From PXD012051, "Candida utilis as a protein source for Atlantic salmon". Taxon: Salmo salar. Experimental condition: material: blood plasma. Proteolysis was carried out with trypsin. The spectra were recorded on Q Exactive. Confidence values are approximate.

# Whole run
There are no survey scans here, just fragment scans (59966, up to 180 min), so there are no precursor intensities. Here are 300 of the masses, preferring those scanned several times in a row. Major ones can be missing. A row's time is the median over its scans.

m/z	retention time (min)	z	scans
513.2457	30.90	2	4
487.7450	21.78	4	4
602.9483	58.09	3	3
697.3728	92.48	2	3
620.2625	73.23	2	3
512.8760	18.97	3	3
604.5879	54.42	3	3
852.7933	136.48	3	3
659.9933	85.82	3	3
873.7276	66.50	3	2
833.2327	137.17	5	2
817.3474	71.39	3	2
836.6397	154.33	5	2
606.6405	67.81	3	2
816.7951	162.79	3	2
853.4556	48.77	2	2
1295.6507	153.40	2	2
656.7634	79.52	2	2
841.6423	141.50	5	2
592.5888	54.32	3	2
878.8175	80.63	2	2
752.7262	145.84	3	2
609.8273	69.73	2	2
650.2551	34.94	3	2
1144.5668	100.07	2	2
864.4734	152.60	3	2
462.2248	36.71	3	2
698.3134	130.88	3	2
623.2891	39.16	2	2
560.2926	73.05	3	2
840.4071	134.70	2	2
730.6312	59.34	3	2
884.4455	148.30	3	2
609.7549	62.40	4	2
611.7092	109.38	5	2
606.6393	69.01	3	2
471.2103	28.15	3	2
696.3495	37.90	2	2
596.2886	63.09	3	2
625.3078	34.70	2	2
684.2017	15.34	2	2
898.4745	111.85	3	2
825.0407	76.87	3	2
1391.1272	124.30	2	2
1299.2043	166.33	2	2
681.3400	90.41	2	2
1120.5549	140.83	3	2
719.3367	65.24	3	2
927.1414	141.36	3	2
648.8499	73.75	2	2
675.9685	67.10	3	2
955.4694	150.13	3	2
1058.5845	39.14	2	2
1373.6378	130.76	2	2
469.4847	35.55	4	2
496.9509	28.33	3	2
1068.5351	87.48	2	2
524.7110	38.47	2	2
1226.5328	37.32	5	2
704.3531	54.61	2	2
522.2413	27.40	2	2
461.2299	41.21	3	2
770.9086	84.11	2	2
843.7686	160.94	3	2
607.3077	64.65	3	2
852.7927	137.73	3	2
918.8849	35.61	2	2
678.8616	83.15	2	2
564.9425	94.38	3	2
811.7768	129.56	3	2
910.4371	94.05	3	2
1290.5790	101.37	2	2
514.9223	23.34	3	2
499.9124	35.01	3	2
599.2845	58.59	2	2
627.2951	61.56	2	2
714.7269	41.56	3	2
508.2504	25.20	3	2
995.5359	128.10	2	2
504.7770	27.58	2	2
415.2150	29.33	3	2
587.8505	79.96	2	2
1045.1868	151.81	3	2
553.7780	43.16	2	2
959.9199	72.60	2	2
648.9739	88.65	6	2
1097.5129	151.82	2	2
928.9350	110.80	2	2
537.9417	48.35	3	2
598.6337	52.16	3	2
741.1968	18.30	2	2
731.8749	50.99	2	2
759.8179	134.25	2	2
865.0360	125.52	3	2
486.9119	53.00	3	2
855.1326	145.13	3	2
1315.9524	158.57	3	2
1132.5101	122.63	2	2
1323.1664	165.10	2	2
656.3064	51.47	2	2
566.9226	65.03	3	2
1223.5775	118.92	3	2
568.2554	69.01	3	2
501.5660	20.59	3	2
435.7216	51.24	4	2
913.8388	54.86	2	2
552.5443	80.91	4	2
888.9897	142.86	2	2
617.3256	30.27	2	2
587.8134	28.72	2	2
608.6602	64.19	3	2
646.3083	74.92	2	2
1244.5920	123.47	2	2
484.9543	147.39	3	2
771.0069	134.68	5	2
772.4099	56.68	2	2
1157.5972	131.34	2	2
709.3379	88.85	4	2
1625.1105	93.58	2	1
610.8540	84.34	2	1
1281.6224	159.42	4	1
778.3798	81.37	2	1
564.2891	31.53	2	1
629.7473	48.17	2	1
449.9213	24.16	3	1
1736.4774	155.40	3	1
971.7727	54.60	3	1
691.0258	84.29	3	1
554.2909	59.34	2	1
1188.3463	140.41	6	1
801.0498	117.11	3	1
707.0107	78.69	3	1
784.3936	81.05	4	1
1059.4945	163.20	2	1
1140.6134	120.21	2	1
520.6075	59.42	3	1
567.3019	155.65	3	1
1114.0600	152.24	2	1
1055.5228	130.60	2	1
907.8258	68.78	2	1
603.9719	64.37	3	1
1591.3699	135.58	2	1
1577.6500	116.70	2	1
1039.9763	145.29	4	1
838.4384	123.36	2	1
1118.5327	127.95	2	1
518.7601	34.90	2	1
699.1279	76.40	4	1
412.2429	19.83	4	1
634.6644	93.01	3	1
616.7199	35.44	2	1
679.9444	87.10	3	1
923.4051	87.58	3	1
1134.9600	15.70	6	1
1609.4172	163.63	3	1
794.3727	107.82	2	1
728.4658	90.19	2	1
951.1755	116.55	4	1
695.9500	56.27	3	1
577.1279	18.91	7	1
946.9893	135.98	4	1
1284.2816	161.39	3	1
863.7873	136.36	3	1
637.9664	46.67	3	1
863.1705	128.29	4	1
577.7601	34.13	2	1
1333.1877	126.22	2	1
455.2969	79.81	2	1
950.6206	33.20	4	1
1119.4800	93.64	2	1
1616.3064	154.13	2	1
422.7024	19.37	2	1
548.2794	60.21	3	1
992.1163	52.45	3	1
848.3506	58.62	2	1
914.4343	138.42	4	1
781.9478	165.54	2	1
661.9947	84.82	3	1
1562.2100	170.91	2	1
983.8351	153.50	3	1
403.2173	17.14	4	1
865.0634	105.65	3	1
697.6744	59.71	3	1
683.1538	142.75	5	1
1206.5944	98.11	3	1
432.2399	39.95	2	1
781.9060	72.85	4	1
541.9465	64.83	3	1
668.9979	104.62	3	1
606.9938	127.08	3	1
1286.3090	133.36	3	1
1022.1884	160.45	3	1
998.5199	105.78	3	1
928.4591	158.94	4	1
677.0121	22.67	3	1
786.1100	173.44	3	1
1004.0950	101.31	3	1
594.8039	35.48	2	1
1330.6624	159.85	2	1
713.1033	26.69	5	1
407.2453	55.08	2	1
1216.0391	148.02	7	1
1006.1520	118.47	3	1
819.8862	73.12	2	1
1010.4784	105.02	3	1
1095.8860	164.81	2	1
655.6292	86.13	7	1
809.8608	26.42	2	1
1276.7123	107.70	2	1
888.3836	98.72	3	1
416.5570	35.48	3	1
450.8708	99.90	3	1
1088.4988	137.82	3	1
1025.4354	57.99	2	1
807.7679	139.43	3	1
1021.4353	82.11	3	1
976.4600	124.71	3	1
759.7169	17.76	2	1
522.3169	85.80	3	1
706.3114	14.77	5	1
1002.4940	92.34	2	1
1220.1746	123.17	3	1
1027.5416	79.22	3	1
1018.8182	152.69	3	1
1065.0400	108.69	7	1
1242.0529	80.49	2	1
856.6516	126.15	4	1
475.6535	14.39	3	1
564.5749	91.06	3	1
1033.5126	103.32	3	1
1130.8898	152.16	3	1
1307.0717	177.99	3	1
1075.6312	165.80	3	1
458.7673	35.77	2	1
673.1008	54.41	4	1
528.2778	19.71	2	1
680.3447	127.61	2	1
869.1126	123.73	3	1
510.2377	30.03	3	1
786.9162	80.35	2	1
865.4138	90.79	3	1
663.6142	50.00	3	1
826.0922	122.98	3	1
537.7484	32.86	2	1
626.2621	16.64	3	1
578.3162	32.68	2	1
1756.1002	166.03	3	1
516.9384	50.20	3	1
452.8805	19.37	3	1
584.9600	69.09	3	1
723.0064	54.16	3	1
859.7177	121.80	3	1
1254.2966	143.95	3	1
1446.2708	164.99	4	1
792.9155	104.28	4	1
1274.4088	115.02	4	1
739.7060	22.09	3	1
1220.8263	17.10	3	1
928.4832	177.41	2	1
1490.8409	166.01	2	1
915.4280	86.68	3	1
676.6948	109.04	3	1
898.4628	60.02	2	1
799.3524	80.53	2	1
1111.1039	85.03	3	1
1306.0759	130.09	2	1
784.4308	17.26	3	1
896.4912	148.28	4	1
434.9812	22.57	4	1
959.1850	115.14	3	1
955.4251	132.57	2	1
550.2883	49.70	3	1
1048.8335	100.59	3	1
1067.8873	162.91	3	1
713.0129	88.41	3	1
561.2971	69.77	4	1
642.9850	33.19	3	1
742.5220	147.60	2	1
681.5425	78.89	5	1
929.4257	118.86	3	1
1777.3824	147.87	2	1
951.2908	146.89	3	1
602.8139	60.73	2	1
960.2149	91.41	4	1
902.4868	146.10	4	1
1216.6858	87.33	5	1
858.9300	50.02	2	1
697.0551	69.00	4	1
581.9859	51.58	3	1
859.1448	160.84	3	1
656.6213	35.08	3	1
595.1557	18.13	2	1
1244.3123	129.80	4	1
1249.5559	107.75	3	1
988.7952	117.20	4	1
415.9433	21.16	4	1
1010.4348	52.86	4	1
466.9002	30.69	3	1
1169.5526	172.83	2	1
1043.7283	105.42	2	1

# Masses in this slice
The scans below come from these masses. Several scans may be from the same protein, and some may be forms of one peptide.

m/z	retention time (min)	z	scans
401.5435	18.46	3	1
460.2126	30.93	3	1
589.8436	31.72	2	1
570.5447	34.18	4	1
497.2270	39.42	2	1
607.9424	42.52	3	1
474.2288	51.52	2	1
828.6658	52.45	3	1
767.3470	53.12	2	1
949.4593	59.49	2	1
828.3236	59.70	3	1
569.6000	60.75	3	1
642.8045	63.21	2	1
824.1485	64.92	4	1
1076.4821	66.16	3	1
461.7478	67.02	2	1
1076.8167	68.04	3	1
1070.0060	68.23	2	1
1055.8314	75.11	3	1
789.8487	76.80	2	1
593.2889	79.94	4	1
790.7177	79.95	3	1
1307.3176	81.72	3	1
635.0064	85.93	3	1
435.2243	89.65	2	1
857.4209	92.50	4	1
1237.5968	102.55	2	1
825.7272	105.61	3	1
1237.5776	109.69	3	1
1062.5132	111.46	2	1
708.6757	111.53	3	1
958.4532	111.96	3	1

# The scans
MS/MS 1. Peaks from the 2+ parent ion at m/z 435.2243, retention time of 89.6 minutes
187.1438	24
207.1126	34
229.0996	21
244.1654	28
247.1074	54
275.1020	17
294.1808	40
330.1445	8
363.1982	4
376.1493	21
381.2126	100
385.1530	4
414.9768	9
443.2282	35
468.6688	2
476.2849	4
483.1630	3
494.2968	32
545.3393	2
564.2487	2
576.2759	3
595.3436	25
ID: [-17.0265]-QYTLSFK (confident)
Protein: Complement factor H (LOC106595673, A0ABM3CBC1)
Ion assignments: a2+ at 247.1074, b2+ at 275.1020, y2+ at 294.1808, y3-H2O+ at 363.1982, b3+ at 376.1493, y3+ at 381.2126, y4-H2O+ at 476.2849, y4+ at 494.2968, y5+ at 595.3436

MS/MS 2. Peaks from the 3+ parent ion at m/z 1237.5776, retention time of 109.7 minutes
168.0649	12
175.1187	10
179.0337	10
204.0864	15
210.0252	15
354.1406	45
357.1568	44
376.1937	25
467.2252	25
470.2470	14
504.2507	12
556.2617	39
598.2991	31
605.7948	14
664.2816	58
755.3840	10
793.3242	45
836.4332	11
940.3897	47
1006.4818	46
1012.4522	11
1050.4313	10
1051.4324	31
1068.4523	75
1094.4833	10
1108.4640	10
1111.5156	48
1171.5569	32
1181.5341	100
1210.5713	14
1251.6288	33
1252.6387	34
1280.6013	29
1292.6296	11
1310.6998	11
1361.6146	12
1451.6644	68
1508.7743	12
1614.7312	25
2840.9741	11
ID: C[+57.0215]PVIQANDNVVVIGNSEDATYGNVIQFEC[+57.0215]QSNR (confident)
Protein: Complement factor H (LOC106595673, A0ABM3CBC1)
Ion assignments: y1+ at 175.1187, b3+ at 357.1568, y3+ at 376.1937, b4+ at 470.2470, y4+ at 504.2507, b5+ at 598.2991, y5+ at 664.2816, y6+ at 793.3242, y7+ at 940.3897, b9+ at 1012.4522, y8-H2O+ at 1050.4313, y8-NH3+ at 1051.4324, y8+ at 1068.4523, b10-NH3+ at 1094.4833, b10+ at 1111.5156, y9+ at 1181.5341, y10+ at 1280.6013, b12-NH3+ at 1292.6296, y12+ at 1451.6644, y13+ at 1614.7312

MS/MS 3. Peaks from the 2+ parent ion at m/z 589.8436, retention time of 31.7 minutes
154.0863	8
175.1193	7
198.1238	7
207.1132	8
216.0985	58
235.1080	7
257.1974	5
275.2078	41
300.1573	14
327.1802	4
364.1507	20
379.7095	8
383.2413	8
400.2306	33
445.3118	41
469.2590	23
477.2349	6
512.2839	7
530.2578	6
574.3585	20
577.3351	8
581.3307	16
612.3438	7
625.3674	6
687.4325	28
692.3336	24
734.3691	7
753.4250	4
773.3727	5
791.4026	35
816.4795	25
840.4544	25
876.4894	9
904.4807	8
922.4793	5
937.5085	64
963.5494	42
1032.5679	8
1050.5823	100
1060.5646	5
ID: KSFEIEGLKK (confident)
Protein: Complement factor H (LOC106595673, A0ABM3CBC1)
Ion assignments: b2-H2O+ at 198.1238, internal SF-CO at 207.1132, internal SF at 235.1080, y2-H2O+ at 257.1974, y2+ at 275.2078, internal IEG at 300.1573, internal SFE at 364.1507, y7-NH3++ at 400.2306, y4+ at 445.3118, internal SFEI at 477.2349, y5+ at 574.3585, prec-NH3++ at 581.3307, y6+ at 687.4325, b6+ at 734.3691, b7-H2O+ at 773.3727, b7+ at 791.4026, y7+ at 816.4795, b8+ at 904.4807, y8+ at 963.5494, b9+ at 1032.5679, y9+ at 1050.5823

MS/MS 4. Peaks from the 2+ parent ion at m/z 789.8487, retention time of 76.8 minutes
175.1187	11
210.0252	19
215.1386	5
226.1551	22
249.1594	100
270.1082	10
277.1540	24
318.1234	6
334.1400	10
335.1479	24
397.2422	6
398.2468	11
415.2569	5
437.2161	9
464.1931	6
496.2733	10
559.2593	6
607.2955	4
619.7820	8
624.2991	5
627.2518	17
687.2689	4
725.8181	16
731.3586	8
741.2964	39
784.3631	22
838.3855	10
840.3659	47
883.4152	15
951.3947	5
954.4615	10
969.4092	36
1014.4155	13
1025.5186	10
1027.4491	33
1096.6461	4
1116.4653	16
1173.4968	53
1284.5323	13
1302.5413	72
ID: YIEGFEVNYEC[+57.0215]R (confident)
Protein: Complement factor H (LOC106595673, A0ABM3CBC1)
Ion assignments: y1+ at 175.1187, a2+ at 249.1594, b2+ at 277.1540, y2-NH3+ at 318.1234, internal EGF at 334.1400, y2+ at 335.1479, y3+ at 464.1931, y4+ at 627.2518, y5+ at 741.2964, b7+ at 838.3855, y6+ at 840.3659, y7-H2O+ at 951.3947, y7+ at 969.4092, y8+ at 1116.4653, y9+ at 1173.4968, y10-H2O+ at 1284.5323, y10+ at 1302.5413

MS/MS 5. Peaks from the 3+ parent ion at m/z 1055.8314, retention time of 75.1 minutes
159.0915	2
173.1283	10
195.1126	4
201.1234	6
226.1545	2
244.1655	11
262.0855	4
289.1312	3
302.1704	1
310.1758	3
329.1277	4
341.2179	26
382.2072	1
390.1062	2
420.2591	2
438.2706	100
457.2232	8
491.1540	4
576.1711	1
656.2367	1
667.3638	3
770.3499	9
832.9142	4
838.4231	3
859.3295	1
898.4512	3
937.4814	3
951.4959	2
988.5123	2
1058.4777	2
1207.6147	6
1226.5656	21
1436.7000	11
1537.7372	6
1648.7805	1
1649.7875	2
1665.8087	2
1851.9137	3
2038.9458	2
ID: TVTC[+57.0215]NDGEWQTPLPAC[+57.0215]KPQGVIC[+57.0215]DPPPK (fairly confident)
Protein: Complement factor H (LOC106595673, A0ABM3CBC1)
Ion assignments: Imm-W at 159.0915, a2+ at 173.1283, internal PP at 195.1126, b2+ at 201.1234, y2-H2O+ at 226.1545, y2+ at 244.1655, internal TC[+57.0215] at 262.0855, internal C[+57.0215]K at 289.1312, b3+ at 302.1704, internal PAC[+57.0215] at 329.1277, y3+ at 341.2179, internal PQGV at 382.2072, internal C[+57.0215]ND at 390.1062, y4-H2O+ at 420.2591, y4+ at 438.2706, internal PAC[+57.0215]K at 457.2232, internal TC[+57.0215]ND at 491.1540, internal PLPAC[+57.0215]K at 667.3638, b8-H2O+ at 859.3295, y17++ at 937.4814, y11+ at 1207.6147

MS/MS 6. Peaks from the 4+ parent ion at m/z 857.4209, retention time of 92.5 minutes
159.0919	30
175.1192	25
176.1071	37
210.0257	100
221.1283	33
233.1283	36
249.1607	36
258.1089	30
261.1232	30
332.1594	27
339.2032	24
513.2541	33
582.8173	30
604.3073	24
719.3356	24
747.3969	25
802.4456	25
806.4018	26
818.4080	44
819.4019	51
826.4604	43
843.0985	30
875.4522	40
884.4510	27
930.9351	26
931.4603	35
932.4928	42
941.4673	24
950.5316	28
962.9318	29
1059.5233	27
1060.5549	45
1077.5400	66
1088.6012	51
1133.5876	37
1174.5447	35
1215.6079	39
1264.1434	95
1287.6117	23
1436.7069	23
ID: none found

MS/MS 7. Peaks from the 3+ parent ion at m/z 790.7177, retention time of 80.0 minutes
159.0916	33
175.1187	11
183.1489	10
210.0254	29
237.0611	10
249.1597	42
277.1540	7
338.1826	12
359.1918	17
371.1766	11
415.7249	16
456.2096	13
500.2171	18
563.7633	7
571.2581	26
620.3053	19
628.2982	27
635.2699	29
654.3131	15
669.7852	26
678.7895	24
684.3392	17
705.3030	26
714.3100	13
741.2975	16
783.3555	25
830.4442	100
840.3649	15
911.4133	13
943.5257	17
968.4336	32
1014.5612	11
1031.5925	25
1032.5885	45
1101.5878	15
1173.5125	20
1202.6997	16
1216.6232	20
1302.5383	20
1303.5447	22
ID: HRTC[+57.0215]VEQGWDSALPIC[+57.0215]EALK (confident)
Protein: Complement factor H (LOC106595673, A0ABM3CBC1)
Ion assignments: Imm-W at 159.0916, internal PIC[+57.0215] at 371.1766, y7++ at 415.7249, b7++ at 456.2096, internal PIC[+57.0215]E at 500.2171, y5+ at 620.3053, b10++ at 635.2699, b5+ at 654.3131, b11-H2O++ at 669.7852, b11++ at 678.7895, internal PIC[+57.0215]EAL at 684.3392, b12-H2O++ at 705.3030, b12++ at 714.3100, b6+ at 783.3555, y7+ at 830.4442, b7+ at 911.4133, y8+ at 943.5257, b8+ at 968.4336, y9+ at 1014.5612, y10+ at 1101.5878, y11+ at 1216.6232

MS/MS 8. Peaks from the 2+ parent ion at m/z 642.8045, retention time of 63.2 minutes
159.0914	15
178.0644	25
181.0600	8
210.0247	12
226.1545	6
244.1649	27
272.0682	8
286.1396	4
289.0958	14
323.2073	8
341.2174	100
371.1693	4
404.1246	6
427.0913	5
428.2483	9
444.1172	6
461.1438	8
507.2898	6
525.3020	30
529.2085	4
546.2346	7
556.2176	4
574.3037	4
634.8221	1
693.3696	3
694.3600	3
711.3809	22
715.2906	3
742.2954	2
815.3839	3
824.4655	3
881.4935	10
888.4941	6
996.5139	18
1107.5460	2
ID: C[+57.0215]QN[+0.9840]GIWPSPPK (confident)
Protein: Complement factor H (LOC106595673, A0ABM3CBC1)
Ion assignments: Imm-W at 159.0914, y2-H2O+ at 226.1545, y2+ at 244.1649, b2-NH3+ at 272.0682, internal N[+0.9840]GI at 286.1396, b2+ at 289.0958, y3-H2O+ at 323.2073, y3+ at 341.2174, internal WPS at 371.1693, b3+ at 404.1246, y4+ at 428.2483, b4-NH3+ at 444.1172, b4+ at 461.1438, y5-H2O+ at 507.2898, y5+ at 525.3020, b5-H2O+ at 556.2176, y6-H2O+ at 693.3696, y6-NH3+ at 694.3600, y6+ at 711.3809, b6-H2O+ at 742.2954, y7+ at 824.4655, y8+ at 881.4935, y9+ at 996.5139, y10-NH3+ at 1107.5460

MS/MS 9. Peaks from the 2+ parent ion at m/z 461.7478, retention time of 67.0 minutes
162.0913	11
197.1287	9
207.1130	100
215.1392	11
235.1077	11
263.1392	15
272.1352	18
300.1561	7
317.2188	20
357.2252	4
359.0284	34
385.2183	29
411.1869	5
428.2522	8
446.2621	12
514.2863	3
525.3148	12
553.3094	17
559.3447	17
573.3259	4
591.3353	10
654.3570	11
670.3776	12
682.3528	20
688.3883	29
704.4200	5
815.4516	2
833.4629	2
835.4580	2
ID: SFEIEGLK (confident)
Protein: Complement factor H (LOC106595673, A0ABM3CBC1)
Ion assignments: a2+ at 207.1130, b2+ at 235.1077, internal IEG at 300.1561, y3+ at 317.2188, y4-H2O+ at 428.2522, y4+ at 446.2621, y5+ at 559.3447, y6-H2O+ at 670.3776, y6+ at 688.3883, y7+ at 835.4580

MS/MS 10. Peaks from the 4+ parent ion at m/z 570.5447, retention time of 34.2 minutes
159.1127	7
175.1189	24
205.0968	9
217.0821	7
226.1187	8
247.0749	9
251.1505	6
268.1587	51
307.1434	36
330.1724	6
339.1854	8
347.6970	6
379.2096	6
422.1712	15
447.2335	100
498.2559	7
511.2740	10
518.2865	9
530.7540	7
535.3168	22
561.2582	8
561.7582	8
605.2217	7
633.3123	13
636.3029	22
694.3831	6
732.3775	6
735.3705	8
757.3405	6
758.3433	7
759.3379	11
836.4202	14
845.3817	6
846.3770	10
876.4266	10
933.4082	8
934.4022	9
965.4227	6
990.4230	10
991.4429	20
ID: KVLHSEVYNN[+0.9840]KQTVTIDC[+57.0215]K isolated at M+2 (tentative) / KVLHSEVYN[+0.9840]NKQTVTIDC[+57.0215]K isolated at M+2 (tentative) / KVLHSEVYNNKQ[+0.9840]TVTIDC[+57.0215]K isolated at M+2 (doubtful)
Protein: Complement factor H (LOC106595673, A0ABM3CBC1)
Ion assignments (best match): y2+ at 307.1434, b6-NH3++ at 339.1854, b6++ at 347.6970, y3+ at 422.1712, y5+ at 636.3029, b6+ at 694.3831, y6+ at 735.3705, y7+ at 836.4202

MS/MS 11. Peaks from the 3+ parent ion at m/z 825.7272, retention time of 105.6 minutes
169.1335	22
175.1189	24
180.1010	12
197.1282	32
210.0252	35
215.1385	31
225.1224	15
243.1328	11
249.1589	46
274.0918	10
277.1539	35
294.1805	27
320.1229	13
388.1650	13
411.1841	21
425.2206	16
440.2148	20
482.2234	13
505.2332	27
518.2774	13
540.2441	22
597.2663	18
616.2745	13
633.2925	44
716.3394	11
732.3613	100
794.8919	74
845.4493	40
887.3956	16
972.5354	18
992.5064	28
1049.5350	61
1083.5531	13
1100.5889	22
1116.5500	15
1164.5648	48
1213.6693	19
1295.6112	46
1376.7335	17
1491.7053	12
ID: EIEGAC[+57.0215]INPPVMN[+0.9840]GFIVQSNER (confident)
Protein: Complement factor H (LOC106595673, A0ABM3CBC1)
Ion assignments: internal PV-CO at 169.1335, y1+ at 175.1189, internal PV at 197.1282, a2+ at 215.1385, b2-H2O+ at 225.1224, b2+ at 243.1328, internal PPV at 294.1805, internal N[+0.9840]GF at 320.1229, internal C[+57.0215]IN at 388.1650, b4-H2O+ at 411.1841, internal PPVM at 425.2206, b5-H2O+ at 482.2234, y4+ at 505.2332, internal PPVMN[+0.9840] at 540.2441, internal PPVMN[+0.9840]G at 597.2663, y5-NH3+ at 616.2745, y5+ at 633.2925, y6+ at 732.3613, y14++ at 794.8919, y7+ at 845.4493, b8+ at 887.3956, y8+ at 992.5064, y9+ at 1049.5350, y10+ at 1164.5648, y11+ at 1295.6112, y13+ at 1491.7053

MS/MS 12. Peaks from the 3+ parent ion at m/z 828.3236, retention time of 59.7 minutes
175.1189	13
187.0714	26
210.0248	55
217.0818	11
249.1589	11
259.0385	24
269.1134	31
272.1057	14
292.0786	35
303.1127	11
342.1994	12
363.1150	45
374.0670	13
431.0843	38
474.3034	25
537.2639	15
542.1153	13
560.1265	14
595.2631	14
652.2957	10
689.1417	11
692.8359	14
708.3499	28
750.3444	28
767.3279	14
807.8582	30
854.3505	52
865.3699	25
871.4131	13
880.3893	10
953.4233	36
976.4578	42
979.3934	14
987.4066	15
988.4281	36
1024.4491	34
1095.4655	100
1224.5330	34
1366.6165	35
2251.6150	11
ID: C[+39.9949]DDGEM[+15.9949]QYEDHKPIC[+57.0215]SHLYS (doubtful)
Protein: Complement factor H (LOC106595673, A0ABM3CBC1), if the peptide is right
Ion assignments: b2+ at 259.0385, y2+ at 269.1134, b3+ at 374.0670, b4+ at 431.0843, b5-H2O+ at 542.1153, b5+ at 560.1265, internal PIC[+57.0215]SH at 595.2631, internal PIC[+57.0215]SHL at 708.3499, y14-NH3++ at 880.3893, y15-H2O++ at 953.4233, y8+ at 976.4578

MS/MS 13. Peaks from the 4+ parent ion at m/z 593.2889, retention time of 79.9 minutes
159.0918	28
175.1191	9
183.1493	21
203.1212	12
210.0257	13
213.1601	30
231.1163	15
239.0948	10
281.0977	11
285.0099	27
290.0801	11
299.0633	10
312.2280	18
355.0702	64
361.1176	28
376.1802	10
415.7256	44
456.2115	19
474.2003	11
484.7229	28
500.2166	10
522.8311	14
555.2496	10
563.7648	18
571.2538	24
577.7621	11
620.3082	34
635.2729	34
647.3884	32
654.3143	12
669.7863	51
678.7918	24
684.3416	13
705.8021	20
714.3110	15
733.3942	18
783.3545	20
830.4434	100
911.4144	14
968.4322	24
Same neutral mass as scan 7, in a different charge state and at about the same time. The peaks in common include that scan's b7++, b8+, b10++, b11++, b12++, y5+, y7+ and y7++.
ID: HRTC[+57.0215]VEQGWDSALPIC[+57.0215]EALK (confident)
Protein: Complement factor H (LOC106595673, A0ABM3CBC1)
Ion assignments: Imm-W at 159.0918, internal C[+57.0215]E at 290.0801, internal C[+57.0215]EA at 361.1176, y7++ at 415.7256, b7++ at 456.2115, internal IC[+57.0215]EA at 474.2003, b8++ at 484.7229, internal PIC[+57.0215]E at 500.2166, b4+ at 555.2496, internal PIC[+57.0215]EA at 571.2538, b9++ at 577.7621, y5+ at 620.3082, b10++ at 635.2729, b5+ at 654.3143, b11-H2O++ at 669.7863, b11++ at 678.7918, internal PIC[+57.0215]EAL at 684.3416, b12-NH3++ at 705.8021, b12++ at 714.3110, y6+ at 733.3942, b6+ at 783.3545, y7+ at 830.4434, b7+ at 911.4144, b8+ at 968.4322

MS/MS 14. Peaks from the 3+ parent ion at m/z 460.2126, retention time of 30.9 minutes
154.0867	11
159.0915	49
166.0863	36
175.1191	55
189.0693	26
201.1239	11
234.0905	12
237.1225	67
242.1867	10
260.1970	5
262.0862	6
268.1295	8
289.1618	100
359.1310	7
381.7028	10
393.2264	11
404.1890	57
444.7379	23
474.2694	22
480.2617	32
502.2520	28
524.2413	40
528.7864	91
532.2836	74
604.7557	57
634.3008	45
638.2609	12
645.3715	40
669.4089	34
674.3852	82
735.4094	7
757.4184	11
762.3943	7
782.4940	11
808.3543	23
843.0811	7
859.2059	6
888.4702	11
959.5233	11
ID: C[+57.0215]TNN[+0.9840]GWIKDGGR (fairly confident)
Protein: Complement factor H (LOC106595673, A0ABM3CBC1)
Ion assignments: Imm-W at 159.0915, y1+ at 175.1191, a2+ at 234.0905, b2+ at 262.0862, y3+ at 289.1618, y4+ at 404.1890, y8++ at 444.7379, y9++ at 502.2520, y5+ at 532.2836, y6+ at 645.3715, y8+ at 888.4702

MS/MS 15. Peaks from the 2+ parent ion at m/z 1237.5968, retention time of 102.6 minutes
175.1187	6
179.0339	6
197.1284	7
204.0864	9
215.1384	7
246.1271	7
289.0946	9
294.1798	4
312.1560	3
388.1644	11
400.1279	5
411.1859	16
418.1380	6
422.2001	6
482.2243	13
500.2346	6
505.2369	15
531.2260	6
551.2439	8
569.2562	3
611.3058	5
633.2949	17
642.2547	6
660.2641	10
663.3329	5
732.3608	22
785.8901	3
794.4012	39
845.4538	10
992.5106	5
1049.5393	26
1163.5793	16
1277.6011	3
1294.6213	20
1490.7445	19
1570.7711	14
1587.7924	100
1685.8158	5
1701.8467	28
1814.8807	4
Against scan 11, the neutral mass is about 0.98 Da lighter. Recurring here: that scan's y1+, y4+, y5+, y6+, y7+, y8+ and y9+. Moved by the same mass, divided by the ion's charge: that scan's y10+ to 1163.5793, y11+ to 1294.6213, y13+ to 1490.7445, y14++ to 794.4012.
ID: EIEGAC[+57.0215]INPPVMNGFIVQSNER (confident)
Protein: Complement factor H (LOC106595673, A0ABM3CBC1)
Ion assignments: y1+ at 175.1187, internal PV at 197.1284, a2+ at 215.1384, internal GAC[+57.0215] at 289.0946, internal PPV at 294.1798, internal C[+57.0215]IN at 388.1644, b4-H2O+ at 411.1859, internal EGAC[+57.0215] at 418.1380, b5-H2O+ at 482.2243, b5+ at 500.2346, y4+ at 505.2369, y5+ at 633.2949, b6-H2O+ at 642.2547, b6+ at 660.2641, y6+ at 732.3608, y14-NH3++ at 785.8901, y14++ at 794.4012, y7+ at 845.4538, y8+ at 992.5106, y9+ at 1049.5393, y10+ at 1163.5793, y11-NH3+ at 1277.6011, y11+ at 1294.6213, y13+ at 1490.7445, y14-NH3+ at 1570.7711, y14+ at 1587.7924, y15+ at 1701.8467

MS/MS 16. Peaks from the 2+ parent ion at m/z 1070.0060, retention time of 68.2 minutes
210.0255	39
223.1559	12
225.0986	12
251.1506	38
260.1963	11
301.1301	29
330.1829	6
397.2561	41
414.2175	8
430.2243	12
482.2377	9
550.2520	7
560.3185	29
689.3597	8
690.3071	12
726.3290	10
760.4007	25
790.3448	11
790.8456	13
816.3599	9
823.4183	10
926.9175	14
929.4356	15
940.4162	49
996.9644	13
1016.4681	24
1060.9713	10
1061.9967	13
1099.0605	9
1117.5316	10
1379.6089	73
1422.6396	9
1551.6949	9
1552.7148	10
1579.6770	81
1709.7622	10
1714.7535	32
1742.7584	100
ID: C[+57.0215]LRPC[+57.0215]EISTFDAEYHLK (confident)
Protein: Complement factor H (LOC106595673, A0ABM3CBC1)
Ion assignments: internal HL-CO at 223.1559, internal HL at 251.1506, y2+ at 260.1963, internal YH at 301.1301, y3+ at 397.2561, internal YHL at 414.2175, b3+ at 430.2243, b9-H2O++ at 550.2520, y4+ at 560.3185, y5+ at 689.3597, b11++ at 690.3071, y6+ at 760.4007, b13++ at 790.3448, b13++ isotope at 790.8456, b6+ at 816.3599, b7+ at 929.4356, b15++ at 940.4162, b16++ at 996.9644, b8+ at 1016.4681, b9+ at 1117.5316, b11+ at 1379.6089, a13+ at 1551.6949, b13+ at 1579.6770, y14+ at 1709.7622, a14+ at 1714.7535, b14+ at 1742.7584

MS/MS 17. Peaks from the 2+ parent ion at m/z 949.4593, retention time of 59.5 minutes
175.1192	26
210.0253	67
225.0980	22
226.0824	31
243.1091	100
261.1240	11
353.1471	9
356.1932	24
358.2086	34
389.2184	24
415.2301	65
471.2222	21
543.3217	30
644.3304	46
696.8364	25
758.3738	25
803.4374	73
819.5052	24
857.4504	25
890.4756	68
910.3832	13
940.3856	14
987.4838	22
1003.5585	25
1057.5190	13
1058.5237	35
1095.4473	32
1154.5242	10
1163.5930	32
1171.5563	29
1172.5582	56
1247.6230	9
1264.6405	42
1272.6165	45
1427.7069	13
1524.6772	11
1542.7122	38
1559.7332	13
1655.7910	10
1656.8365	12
ID: NQIDYTC[+57.0215]ISPYKGPGGK (confident)
Protein: Complement factor H (LOC106595673, A0ABM3CBC1)
Ion assignments: b2-H2O+ at 225.0980, b2-NH3+ at 226.0824, b2+ at 243.1091, internal PY at 261.1240, b3+ at 356.1932, y4+ at 358.2086, internal PYK at 389.2184, y5+ at 415.2301, b4+ at 471.2222, y6+ at 543.3217, y8+ at 803.4374, y9+ at 890.4756, y10+ at 1003.5585, y11+ at 1163.5930, y12-NH3+ at 1247.6230, y12+ at 1264.6405, y13+ at 1427.7069, y14+ at 1542.7122, y15+ at 1655.7910

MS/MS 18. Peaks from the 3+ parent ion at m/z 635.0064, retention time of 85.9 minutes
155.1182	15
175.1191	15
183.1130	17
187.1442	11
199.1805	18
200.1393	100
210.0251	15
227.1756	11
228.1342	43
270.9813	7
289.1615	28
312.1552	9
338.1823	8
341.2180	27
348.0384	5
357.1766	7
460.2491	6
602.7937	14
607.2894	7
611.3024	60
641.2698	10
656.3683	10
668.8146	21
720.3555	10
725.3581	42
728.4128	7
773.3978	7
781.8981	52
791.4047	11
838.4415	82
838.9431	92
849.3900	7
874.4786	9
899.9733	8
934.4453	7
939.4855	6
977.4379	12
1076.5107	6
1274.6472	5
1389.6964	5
ID: NILILDQVQERYENR (confident)
Protein: Complement factor H (LOC106595673, A0ABM3CBC1)
Ion assignments: y1+ at 175.1191, internal IL-CO at 199.1805, a2+ at 200.1393, internal IL at 227.1756, b2+ at 228.1342, y2+ at 289.1615, b3+ at 341.2180, internal LDQ at 357.1766, y9-NH3++ at 602.7937, y9++ at 611.3024, y10++ at 668.8146, y11++ at 725.3581, y12++ at 781.8981, y13++ at 838.4415, y13++ isotope at 838.9431, y6-NH3+ at 849.3900, y7-NH3+ at 977.4379, y8-NH3+ at 1076.5107

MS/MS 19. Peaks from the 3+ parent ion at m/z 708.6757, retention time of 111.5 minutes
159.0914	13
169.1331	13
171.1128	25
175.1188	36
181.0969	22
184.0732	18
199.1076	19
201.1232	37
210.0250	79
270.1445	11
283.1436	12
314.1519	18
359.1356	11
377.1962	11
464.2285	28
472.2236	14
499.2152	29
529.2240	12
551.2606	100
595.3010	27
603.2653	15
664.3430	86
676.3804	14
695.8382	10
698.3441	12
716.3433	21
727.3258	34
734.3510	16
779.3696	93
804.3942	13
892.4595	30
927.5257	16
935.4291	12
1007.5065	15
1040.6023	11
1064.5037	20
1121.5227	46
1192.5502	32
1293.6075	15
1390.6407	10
ID: MGTSIMLPTAGGDLDISSAMR (confident)
Protein: Lipocalin (LIPO, B5XGC5)
Ion assignments: internal PT-CO at 171.1128, y1+ at 175.1188, internal PT-H2O at 181.0969, internal PT at 199.1076, internal SI at 201.1232, internal PTA at 270.1445, b4-H2O+ at 359.1356, y3+ at 377.1962, y4+ at 464.2285, b5-H2O+ at 472.2236, internal PTAGGD at 499.2152, y5+ at 551.2606, b6-H2O+ at 603.2653, y6+ at 664.3430, y14++ at 695.8382, b7-H2O+ at 716.3433, b7+ at 734.3510, y7+ at 779.3696, y8+ at 892.4595, y10+ at 1064.5037, y11+ at 1121.5227, y12+ at 1192.5502, y13+ at 1293.6075

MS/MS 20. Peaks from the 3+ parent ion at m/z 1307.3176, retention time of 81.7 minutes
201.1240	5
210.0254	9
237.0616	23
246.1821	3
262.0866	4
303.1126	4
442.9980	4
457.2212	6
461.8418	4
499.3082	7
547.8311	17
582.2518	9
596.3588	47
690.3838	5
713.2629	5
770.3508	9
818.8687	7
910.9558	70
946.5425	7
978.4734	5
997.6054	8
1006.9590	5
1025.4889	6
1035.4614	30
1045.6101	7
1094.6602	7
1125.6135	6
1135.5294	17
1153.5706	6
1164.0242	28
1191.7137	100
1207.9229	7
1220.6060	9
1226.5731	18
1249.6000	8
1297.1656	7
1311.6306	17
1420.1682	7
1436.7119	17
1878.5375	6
ID: TVTC[+57.0215]NDGEWQTPLPAC[+57.0215]KPQGVIC[+57.0215]DPPPKVENAIVK isolated at M+1 (tentative)
Protein: Complement factor H (LOC106595673, A0ABM3CBC1), if the peptide is right
Ion assignments: b2+ at 201.1240, y2+ at 246.1821, internal PAC[+57.0215]K at 457.2212, y9++ at 499.3082, y10++ at 547.8311, y11++ at 596.3588, y9+ at 997.6054, y10+ at 1094.6602, y11+ at 1191.7137

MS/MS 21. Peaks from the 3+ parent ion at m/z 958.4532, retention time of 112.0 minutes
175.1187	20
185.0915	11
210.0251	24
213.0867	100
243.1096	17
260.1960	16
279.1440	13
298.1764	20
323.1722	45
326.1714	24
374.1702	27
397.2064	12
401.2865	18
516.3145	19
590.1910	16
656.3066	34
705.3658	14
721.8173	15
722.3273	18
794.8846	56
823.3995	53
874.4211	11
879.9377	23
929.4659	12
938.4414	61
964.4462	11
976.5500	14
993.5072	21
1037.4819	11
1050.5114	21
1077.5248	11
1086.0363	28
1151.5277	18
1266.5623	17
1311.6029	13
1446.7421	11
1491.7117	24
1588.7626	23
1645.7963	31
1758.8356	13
ID: C[+39.9949]YAPDIANGAVIGPPKDNYNEDDILR (leaning)
Protein: Complement factor H (LOC106595673, A0ABM3CBC1), if the peptide is right
Ion assignments: y1+ at 175.1187, internal PD-CO at 185.0915, internal PD at 213.0867, internal ANG at 243.1096, internal PDI at 326.1714, internal APDI at 397.2064, y3+ at 401.2865, y4+ at 516.3145, b5+ at 590.1910, y13++ at 794.8846, y14++ at 823.3995, y7+ at 874.4211, y15++ at 879.9377, y16++ at 929.4659, y18++ at 993.5072, y8+ at 1037.4819, y19++ at 1050.5114, y20-NH3++ at 1077.5248, y20++ at 1086.0363, y9+ at 1151.5277, y10+ at 1266.5623, y12+ at 1491.7117, y13+ at 1588.7626, y14+ at 1645.7963, y15+ at 1758.8356

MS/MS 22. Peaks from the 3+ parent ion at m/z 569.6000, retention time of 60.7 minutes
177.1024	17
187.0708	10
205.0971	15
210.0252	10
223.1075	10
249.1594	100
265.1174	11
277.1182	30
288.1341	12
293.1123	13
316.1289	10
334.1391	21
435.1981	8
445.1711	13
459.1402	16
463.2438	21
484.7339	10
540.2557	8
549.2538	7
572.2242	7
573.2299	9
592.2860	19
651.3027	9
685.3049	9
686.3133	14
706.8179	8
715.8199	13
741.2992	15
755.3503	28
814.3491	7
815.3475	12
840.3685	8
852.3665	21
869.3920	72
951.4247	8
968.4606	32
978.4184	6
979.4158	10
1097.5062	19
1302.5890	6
Against scan 4, the neutral mass is about 128.10 Da heavier. Moved by the same mass: that scan's y2+ to 463.2438 (y3+ here), y3+ to 592.2860 (y4+ here), y4+ to 755.3503 (y5+ here), y5+ to 869.3920 (y6+ here), y6+ to 968.4606 (y7+ here).
ID: YIEGFEVNYEC[+57.0215]RK (confident)
Protein: Complement factor H (LOC106595673, A0ABM3CBC1)
Ion assignments: internal GF-CO at 177.1024, internal EG at 187.0708, internal GF at 205.0971, a2+ at 249.1594, internal YE-CO at 265.1174, internal FE at 277.1182, y4-NH3++ at 288.1341, internal YE at 293.1123, internal EGF-H2O at 316.1289, internal EGF at 334.1391, y6++ at 435.1981, y3+ at 463.2438, y7++ at 484.7339, y8-H2O++ at 540.2557, y8++ at 549.2538, y4+ at 592.2860, y10++ at 651.3027, y11-H2O++ at 706.8179, y11++ at 715.8199, y5+ at 755.3503, y6-NH3+ at 852.3665, y6+ at 869.3920, y7-NH3+ at 951.4247, y7+ at 968.4606, y8+ at 1097.5062

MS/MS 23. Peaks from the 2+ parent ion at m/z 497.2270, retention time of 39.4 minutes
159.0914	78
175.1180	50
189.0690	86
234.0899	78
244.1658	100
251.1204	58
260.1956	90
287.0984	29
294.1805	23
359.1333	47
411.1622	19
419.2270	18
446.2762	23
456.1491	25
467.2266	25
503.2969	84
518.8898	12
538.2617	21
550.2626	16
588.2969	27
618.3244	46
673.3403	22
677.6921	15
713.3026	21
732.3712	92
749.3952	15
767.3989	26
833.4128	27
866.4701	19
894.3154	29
ID: C[+57.0215]TNN[+0.9840]GWIK (confident)
Protein: Complement factor H (LOC106595673, A0ABM3CBC1)
Ion assignments: Imm-W at 159.0914, a2+ at 234.0899, y2+ at 260.1956, internal NN[+0.9840]G at 287.0984, internal N[+0.9840]GW at 359.1333, y3+ at 446.2762, y4+ at 503.2969, y5+ at 618.3244, y6+ at 732.3712, y7+ at 833.4128

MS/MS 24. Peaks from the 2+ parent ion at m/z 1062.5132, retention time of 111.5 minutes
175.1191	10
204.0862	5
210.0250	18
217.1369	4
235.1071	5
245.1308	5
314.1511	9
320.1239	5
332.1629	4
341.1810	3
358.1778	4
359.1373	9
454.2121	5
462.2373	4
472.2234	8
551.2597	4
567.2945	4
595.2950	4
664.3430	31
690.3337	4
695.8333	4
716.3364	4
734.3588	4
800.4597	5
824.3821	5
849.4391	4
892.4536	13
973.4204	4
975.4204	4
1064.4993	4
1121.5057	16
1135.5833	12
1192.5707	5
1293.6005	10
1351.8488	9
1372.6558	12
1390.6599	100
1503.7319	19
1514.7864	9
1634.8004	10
Same neutral mass as scan 19, in a different charge state and at about the same time. Recurring here: that scan's y5+, y6+, y8+, y10+, y11+, y12+, y13+ and y14++.
ID: MGTSIMLPTAGGDLDISSAMR (confident)
Protein: Lipocalin (LIPO, B5XGC5)
Ion assignments: y1+ at 175.1191, internal IM-CO at 217.1369, internal IM at 245.1308, internal SIM-H2O at 314.1511, internal SIM at 332.1629, b4-H2O+ at 359.1373, b5-H2O+ at 472.2234, y5+ at 551.2597, y6+ at 664.3430, y14++ at 695.8333, b7-H2O+ at 716.3364, b7+ at 734.3588, y8+ at 892.4536, y10+ at 1064.4993, y11+ at 1121.5057, y12+ at 1192.5707, y13+ at 1293.6005, y14-H2O+ at 1372.6558, y14+ at 1390.6599, y15+ at 1503.7319, y16+ at 1634.8004

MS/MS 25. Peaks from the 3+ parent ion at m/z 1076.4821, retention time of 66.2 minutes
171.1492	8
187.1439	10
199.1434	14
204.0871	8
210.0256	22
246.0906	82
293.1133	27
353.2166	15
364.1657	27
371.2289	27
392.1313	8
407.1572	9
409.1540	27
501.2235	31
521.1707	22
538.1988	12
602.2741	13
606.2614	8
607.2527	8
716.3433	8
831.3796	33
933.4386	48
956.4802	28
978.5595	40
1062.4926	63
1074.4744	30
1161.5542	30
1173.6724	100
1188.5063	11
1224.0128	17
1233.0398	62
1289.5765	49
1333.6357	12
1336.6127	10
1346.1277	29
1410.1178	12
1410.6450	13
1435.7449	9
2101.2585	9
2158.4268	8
ID: MNYELLDSNARPTATC[+57.0215]TTNGWTQTHGC[+57.0215]K (fairly confident)
Protein: Complement factor H (LOC106595673, A0ABM3CBC1)
Ion assignments: b2+ at 246.0906, y3+ at 364.1657, b3-NH3+ at 392.1313, internal NYE at 407.1572, b3+ at 409.1540, y4+ at 501.2235, b4-NH3+ at 521.1707, b4+ at 538.1988, y5+ at 602.2741, y7+ at 831.3796, y9+ at 1074.4744, y10+ at 1188.5063, y22-NH3++ at 1224.0128, y11+ at 1289.5765, y24-H2O++ at 1336.6127, y25++ at 1410.1178

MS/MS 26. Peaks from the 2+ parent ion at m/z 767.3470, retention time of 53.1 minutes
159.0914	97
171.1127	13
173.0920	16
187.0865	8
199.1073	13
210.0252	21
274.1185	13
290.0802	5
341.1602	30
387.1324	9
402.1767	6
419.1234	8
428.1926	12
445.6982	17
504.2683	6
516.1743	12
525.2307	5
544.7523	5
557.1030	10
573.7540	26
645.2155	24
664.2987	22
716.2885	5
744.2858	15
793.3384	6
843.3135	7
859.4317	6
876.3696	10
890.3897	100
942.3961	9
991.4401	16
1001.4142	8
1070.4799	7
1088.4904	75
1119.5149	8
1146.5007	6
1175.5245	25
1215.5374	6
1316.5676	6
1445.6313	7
ID: ATWSPTPEC[+57.0215]EEVK (confident)
Protein: Complement factor H (LOC106595673, A0ABM3CBC1)
Ion assignments: Imm-W at 159.0914, internal PT-CO at 171.1127, b2+ at 173.0920, internal PT at 199.1073, internal WS at 274.1185, internal EC[+57.0215] at 290.0802, b3-H2O+ at 341.1602, internal PEC[+57.0215] at 387.1324, internal EC[+57.0215]E at 419.1234, b4-H2O+ at 428.1926, y7++ at 445.6982, y4+ at 504.2683, internal PEC[+57.0215]E at 516.1743, y9++ at 544.7523, internal PEC[+57.0215]EE at 645.2155, y5+ at 664.2987, internal PEC[+57.0215]EEV at 744.2858, y6+ at 793.3384, y7+ at 890.3897, y8+ at 991.4401, y9-H2O+ at 1070.4799, y9+ at 1088.4904, y10+ at 1175.5245, y12-NH3+ at 1445.6313

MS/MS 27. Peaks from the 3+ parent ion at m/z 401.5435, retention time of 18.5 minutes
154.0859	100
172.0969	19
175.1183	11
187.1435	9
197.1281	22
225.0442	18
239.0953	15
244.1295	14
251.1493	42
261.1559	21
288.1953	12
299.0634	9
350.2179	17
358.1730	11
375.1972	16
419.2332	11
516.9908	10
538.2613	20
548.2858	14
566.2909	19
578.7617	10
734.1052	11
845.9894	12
ID: VLHSEVYNNK (fairly confident)
Protein: Complement factor H (LOC106595673, A0ABM3CBC1)
Ion assignments: y2-NH3+ at 244.1295, y2+ at 261.1559, b3+ at 350.2179, y3-NH3+ at 358.1730, y3+ at 375.1972, y4+ at 538.2613, b5-H2O+ at 548.2858, b5+ at 566.2909

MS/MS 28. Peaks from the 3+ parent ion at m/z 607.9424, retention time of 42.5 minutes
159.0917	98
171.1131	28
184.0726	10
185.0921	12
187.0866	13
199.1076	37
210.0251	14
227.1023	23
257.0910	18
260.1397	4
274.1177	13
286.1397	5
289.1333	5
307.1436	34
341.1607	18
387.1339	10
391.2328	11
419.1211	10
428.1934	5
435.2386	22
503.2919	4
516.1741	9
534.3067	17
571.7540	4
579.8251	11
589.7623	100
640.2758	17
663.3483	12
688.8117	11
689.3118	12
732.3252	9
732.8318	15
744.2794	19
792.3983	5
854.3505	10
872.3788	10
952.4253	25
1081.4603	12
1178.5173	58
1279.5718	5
Relative to scan 26, this peptide measures about 288.13 Da heavier. Shifted by that mass, divided by the ion's charge: that scan's y4+ to 792.3983 (y6+ here), y5+ to 952.4253 (y7+ here), y6+ to 1081.4603 (y8+ here), y7+ to 1178.5173 (y9+ here), y7++ to 589.7623 (y9++ here).
ID: ATWSPTPEC[+57.0215]EEVKC[+57.0215]K (confident)
Protein: Complement factor H (LOC106595673, A0ABM3CBC1)
Ion assignments: Imm-W at 159.0917, internal PT-CO at 171.1131, internal SP at 185.0921, internal PT at 199.1076, internal PE at 227.1023, internal WS at 274.1177, internal SPT at 286.1397, y2-H2O+ at 289.1333, y2+ at 307.1436, b3-H2O+ at 341.1607, internal PEC[+57.0215] at 387.1339, internal EC[+57.0215]E at 419.1211, b4-H2O+ at 428.1934, y3+ at 435.2386, internal PEC[+57.0215]E at 516.1741, y4+ at 534.3067, y9++ at 589.7623, y5+ at 663.3483, y11++ at 688.8117, y11++ isotope at 689.3118, y12++ at 732.3252, y12++ isotope at 732.8318, y6+ at 792.3983, y7+ at 952.4253, y8+ at 1081.4603, y9+ at 1178.5173, y10+ at 1279.5718

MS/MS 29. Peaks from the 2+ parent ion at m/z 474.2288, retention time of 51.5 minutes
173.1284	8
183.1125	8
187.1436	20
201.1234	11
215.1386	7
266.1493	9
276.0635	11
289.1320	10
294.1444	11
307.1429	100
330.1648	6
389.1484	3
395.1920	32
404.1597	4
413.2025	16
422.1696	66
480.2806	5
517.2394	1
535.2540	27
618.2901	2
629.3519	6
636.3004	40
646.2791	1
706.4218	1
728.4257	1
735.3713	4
ID: [-17.0265]-QTVTIDC[+57.0215]K (confident)
Protein: Complement factor H (LOC106595673, A0ABM3CBC1)
Ion assignments: internal TV-CO at 173.1284, internal TV-H2O at 183.1125, internal TI-CO at 187.1436, internal TV at 201.1234, internal TI at 215.1386, internal DC[+57.0215] at 276.0635, y2-H2O+ at 289.1320, b3-H2O+ at 294.1444, y2+ at 307.1429, internal TID at 330.1648, internal IDC[+57.0215] at 389.1484, b4-H2O+ at 395.1920, y3-H2O+ at 404.1597, b4+ at 413.2025, y3+ at 422.1696, y4-H2O+ at 517.2394, y4+ at 535.2540, y5-H2O+ at 618.2901, y5+ at 636.3004, y6+ at 735.3713

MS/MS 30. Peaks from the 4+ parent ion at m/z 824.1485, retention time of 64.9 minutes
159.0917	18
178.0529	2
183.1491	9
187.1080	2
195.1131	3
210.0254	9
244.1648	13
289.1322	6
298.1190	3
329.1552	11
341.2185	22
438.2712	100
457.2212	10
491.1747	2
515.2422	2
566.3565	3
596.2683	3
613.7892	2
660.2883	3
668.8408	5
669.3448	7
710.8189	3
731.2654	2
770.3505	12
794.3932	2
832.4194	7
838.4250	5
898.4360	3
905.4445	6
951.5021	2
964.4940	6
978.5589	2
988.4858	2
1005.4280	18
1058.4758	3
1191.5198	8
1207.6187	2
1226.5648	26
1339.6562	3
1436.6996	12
Relative to scan 5, the neutral mass is about 128.09 Da heavier. Shared peaks include that scan's y2+, y3+, y4+ and y11+.
ID: KTVTC[+57.0215]NDGEWQTPLPAC[+57.0215]KPQGVIC[+57.0215]DPPPK (fairly confident)
Protein: Complement factor H (LOC106595673, A0ABM3CBC1)
Ion assignments: Imm-W at 159.0917, internal PP at 195.1131, y2+ at 244.1648, internal C[+57.0215]K at 289.1322, y3+ at 341.2185, y4+ at 438.2712, internal PAC[+57.0215]K at 457.2212, b10++ at 596.2683, b11++ at 660.2883, b12++ at 710.8189, y15++ at 832.4194, y9-H2O+ at 964.4940, b9+ at 1005.4280, b10+ at 1191.5198, y11+ at 1207.6187

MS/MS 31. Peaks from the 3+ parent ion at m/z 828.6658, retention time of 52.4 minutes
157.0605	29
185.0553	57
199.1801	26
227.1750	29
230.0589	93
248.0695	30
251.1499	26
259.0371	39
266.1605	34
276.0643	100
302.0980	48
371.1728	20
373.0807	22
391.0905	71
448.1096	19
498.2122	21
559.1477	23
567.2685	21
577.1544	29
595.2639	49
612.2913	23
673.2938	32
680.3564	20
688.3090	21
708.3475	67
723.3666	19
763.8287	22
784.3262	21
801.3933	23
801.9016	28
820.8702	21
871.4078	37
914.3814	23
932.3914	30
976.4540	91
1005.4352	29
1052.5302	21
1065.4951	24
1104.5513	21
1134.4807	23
ID: C[+57.0215]DDGEMQYEDHKPIC[+57.0215]SHLYS (fairly confident)
Protein: Complement factor H (LOC106595673, A0ABM3CBC1)
Ion assignments: a2+ at 248.0695, b2+ at 276.0643, internal DGE at 302.0980, internal PIC[+57.0215] at 371.1728, b3-H2O+ at 373.0807, b3+ at 391.0905, b4+ at 448.1096, internal IC[+57.0215]SH at 498.2122, b5-H2O+ at 559.1477, b5+ at 577.1544, internal PIC[+57.0215]SH at 595.2639, internal PIC[+57.0215]SHL at 708.3475, y8+ at 976.4540, y9+ at 1104.5513

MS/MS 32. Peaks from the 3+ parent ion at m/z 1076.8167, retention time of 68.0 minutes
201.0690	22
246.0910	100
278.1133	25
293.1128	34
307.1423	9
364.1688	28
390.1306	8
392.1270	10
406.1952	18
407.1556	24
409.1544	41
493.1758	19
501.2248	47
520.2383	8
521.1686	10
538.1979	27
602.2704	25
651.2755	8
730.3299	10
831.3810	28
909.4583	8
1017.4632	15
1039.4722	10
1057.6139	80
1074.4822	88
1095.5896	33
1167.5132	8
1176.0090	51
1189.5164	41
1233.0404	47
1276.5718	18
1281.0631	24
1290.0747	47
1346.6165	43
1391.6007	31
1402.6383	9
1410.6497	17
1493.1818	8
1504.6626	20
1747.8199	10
Relative to scan 25, the neutral mass is about 1.00 Da heavier. The peaks in common include that scan's b2+, b3+, b4+, y3+, y4+, y5+, y7+ and y9+. Shifted by that mass, divided by the ion's charge: that scan's y10+ to 1189.5164, y25++ to 1410.6497.
ID: MNYELLDSNARPTATC[+57.0215]TTN[+0.9840]GWTQTHGC[+57.0215]K (fairly confident)
Protein: Complement factor H (LOC106595673, A0ABM3CBC1)
Ion assignments: b2+ at 246.0910, internal NY at 278.1133, internal YE at 293.1128, y2+ at 307.1423, y3+ at 364.1688, b3-NH3+ at 392.1270, internal YEL at 406.1952, internal NYE at 407.1556, b3+ at 409.1544, y4+ at 501.2248, internal NYEL at 520.2383, b4-NH3+ at 521.1686, b4+ at 538.1979, y5+ at 602.2704, b5+ at 651.2755, y6+ at 730.3299, y7+ at 831.3810, y8+ at 1017.4632, y18++ at 1039.4722, y9+ at 1074.4822, y10+ at 1189.5164, y22++ at 1233.0404, y23-NH3++ at 1281.0631, y12+ at 1391.6007, y25++ at 1410.6497

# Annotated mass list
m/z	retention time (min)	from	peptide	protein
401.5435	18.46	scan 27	VLHSEVYNNK	Complement factor H (A0ABM3CBC1)
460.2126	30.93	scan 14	C[+57.0215]TNN[+0.9840]GWIKDGGR	Complement factor H (A0ABM3CBC1)
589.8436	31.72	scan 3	KSFEIEGLKK	Complement factor H (A0ABM3CBC1)
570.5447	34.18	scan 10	KVLHSEVYNN[+0.9840]KQTVTIDC[+57.0215]K isolated at M+2 (uncertain)	Complement factor H (A0ABM3CBC1)
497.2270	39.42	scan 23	C[+57.0215]TNN[+0.9840]GWIK	Complement factor H (A0ABM3CBC1)
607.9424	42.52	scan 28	ATWSPTPEC[+57.0215]EEVKC[+57.0215]K	Complement factor H (A0ABM3CBC1)
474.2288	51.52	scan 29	[-17.0265]-QTVTIDC[+57.0215]K	Complement factor H (A0ABM3CBC1)
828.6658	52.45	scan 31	C[+57.0215]DDGEMQYEDHKPIC[+57.0215]SHLYS	Complement factor H (A0ABM3CBC1)
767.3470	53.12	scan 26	ATWSPTPEC[+57.0215]EEVK	Complement factor H (A0ABM3CBC1)
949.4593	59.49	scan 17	NQIDYTC[+57.0215]ISPYKGPGGK	Complement factor H (A0ABM3CBC1)
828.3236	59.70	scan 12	C[+39.9949]DDGEM[+15.9949]QYEDHKPIC[+57.0215]SHLYS (only a guess)	Complement factor H (A0ABM3CBC1), if the peptide is right
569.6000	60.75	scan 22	YIEGFEVNYEC[+57.0215]RK	Complement factor H (A0ABM3CBC1)
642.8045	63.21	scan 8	C[+57.0215]QN[+0.9840]GIWPSPPK	Complement factor H (A0ABM3CBC1)
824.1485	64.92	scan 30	KTVTC[+57.0215]NDGEWQTPLPAC[+57.0215]KPQGVIC[+57.0215]DPPPK	Complement factor H (A0ABM3CBC1)
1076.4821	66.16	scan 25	MNYELLDSNARPTATC[+57.0215]TTNGWTQTHGC[+57.0215]K	Complement factor H (A0ABM3CBC1)
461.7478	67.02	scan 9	SFEIEGLK	Complement factor H (A0ABM3CBC1)
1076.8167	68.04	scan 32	MNYELLDSNARPTATC[+57.0215]TTN[+0.9840]GWTQTHGC[+57.0215]K	Complement factor H (A0ABM3CBC1)
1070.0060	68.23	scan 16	C[+57.0215]LRPC[+57.0215]EISTFDAEYHLK	Complement factor H (A0ABM3CBC1)
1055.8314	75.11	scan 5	TVTC[+57.0215]NDGEWQTPLPAC[+57.0215]KPQGVIC[+57.0215]DPPPK	Complement factor H (A0ABM3CBC1)
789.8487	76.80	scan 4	YIEGFEVNYEC[+57.0215]R	Complement factor H (A0ABM3CBC1)
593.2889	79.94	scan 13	HRTC[+57.0215]VEQGWDSALPIC[+57.0215]EALK	Complement factor H (A0ABM3CBC1)
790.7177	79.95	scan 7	HRTC[+57.0215]VEQGWDSALPIC[+57.0215]EALK	Complement factor H (A0ABM3CBC1)
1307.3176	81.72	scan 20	TVTC[+57.0215]NDGEWQTPLPAC[+57.0215]KPQGVIC[+57.0215]DPPPKVENAIVK isolated at M+1 (uncertain)	Complement factor H (A0ABM3CBC1), if the peptide is right
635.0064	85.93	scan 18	NILILDQVQERYENR	Complement factor H (A0ABM3CBC1)
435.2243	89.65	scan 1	[-17.0265]-QYTLSFK	Complement factor H (A0ABM3CBC1)
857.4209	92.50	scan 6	not assigned	-
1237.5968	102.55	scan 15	EIEGAC[+57.0215]INPPVMNGFIVQSNER	Complement factor H (A0ABM3CBC1)
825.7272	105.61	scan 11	EIEGAC[+57.0215]INPPVMN[+0.9840]GFIVQSNER	Complement factor H (A0ABM3CBC1)
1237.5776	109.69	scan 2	C[+57.0215]PVIQANDNVVVIGNSEDATYGNVIQFEC[+57.0215]QSNR	Complement factor H (A0ABM3CBC1)
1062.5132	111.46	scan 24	MGTSIMLPTAGGDLDISSAMR	LIPO
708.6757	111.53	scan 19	MGTSIMLPTAGGDLDISSAMR	LIPO
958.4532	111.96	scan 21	C[+39.9949]YAPDIANGAVIGPPKDNYNEDDILR (uncertain)	Complement factor H (A0ABM3CBC1), if the peptide is right

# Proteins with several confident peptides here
- Scans 1, 2, 3, 4, 5, 7, 8, 9, 10, 11, 13, 14, 15, 16, 17, 18, 22, 23, 25, 26, 27, 28, 29, 30, 31 and 32: 23 peptides of Complement factor H (LOC106595673, A0ABM3CBC1). These scans cover residues 69-80, 128-180, 258-272, 424-473, 531-549, 557-585, 599-620, 648-679, 729-735, 740-767 and 806-825 of its 825 residues. Scans 12, 20 and 21 may belong here too.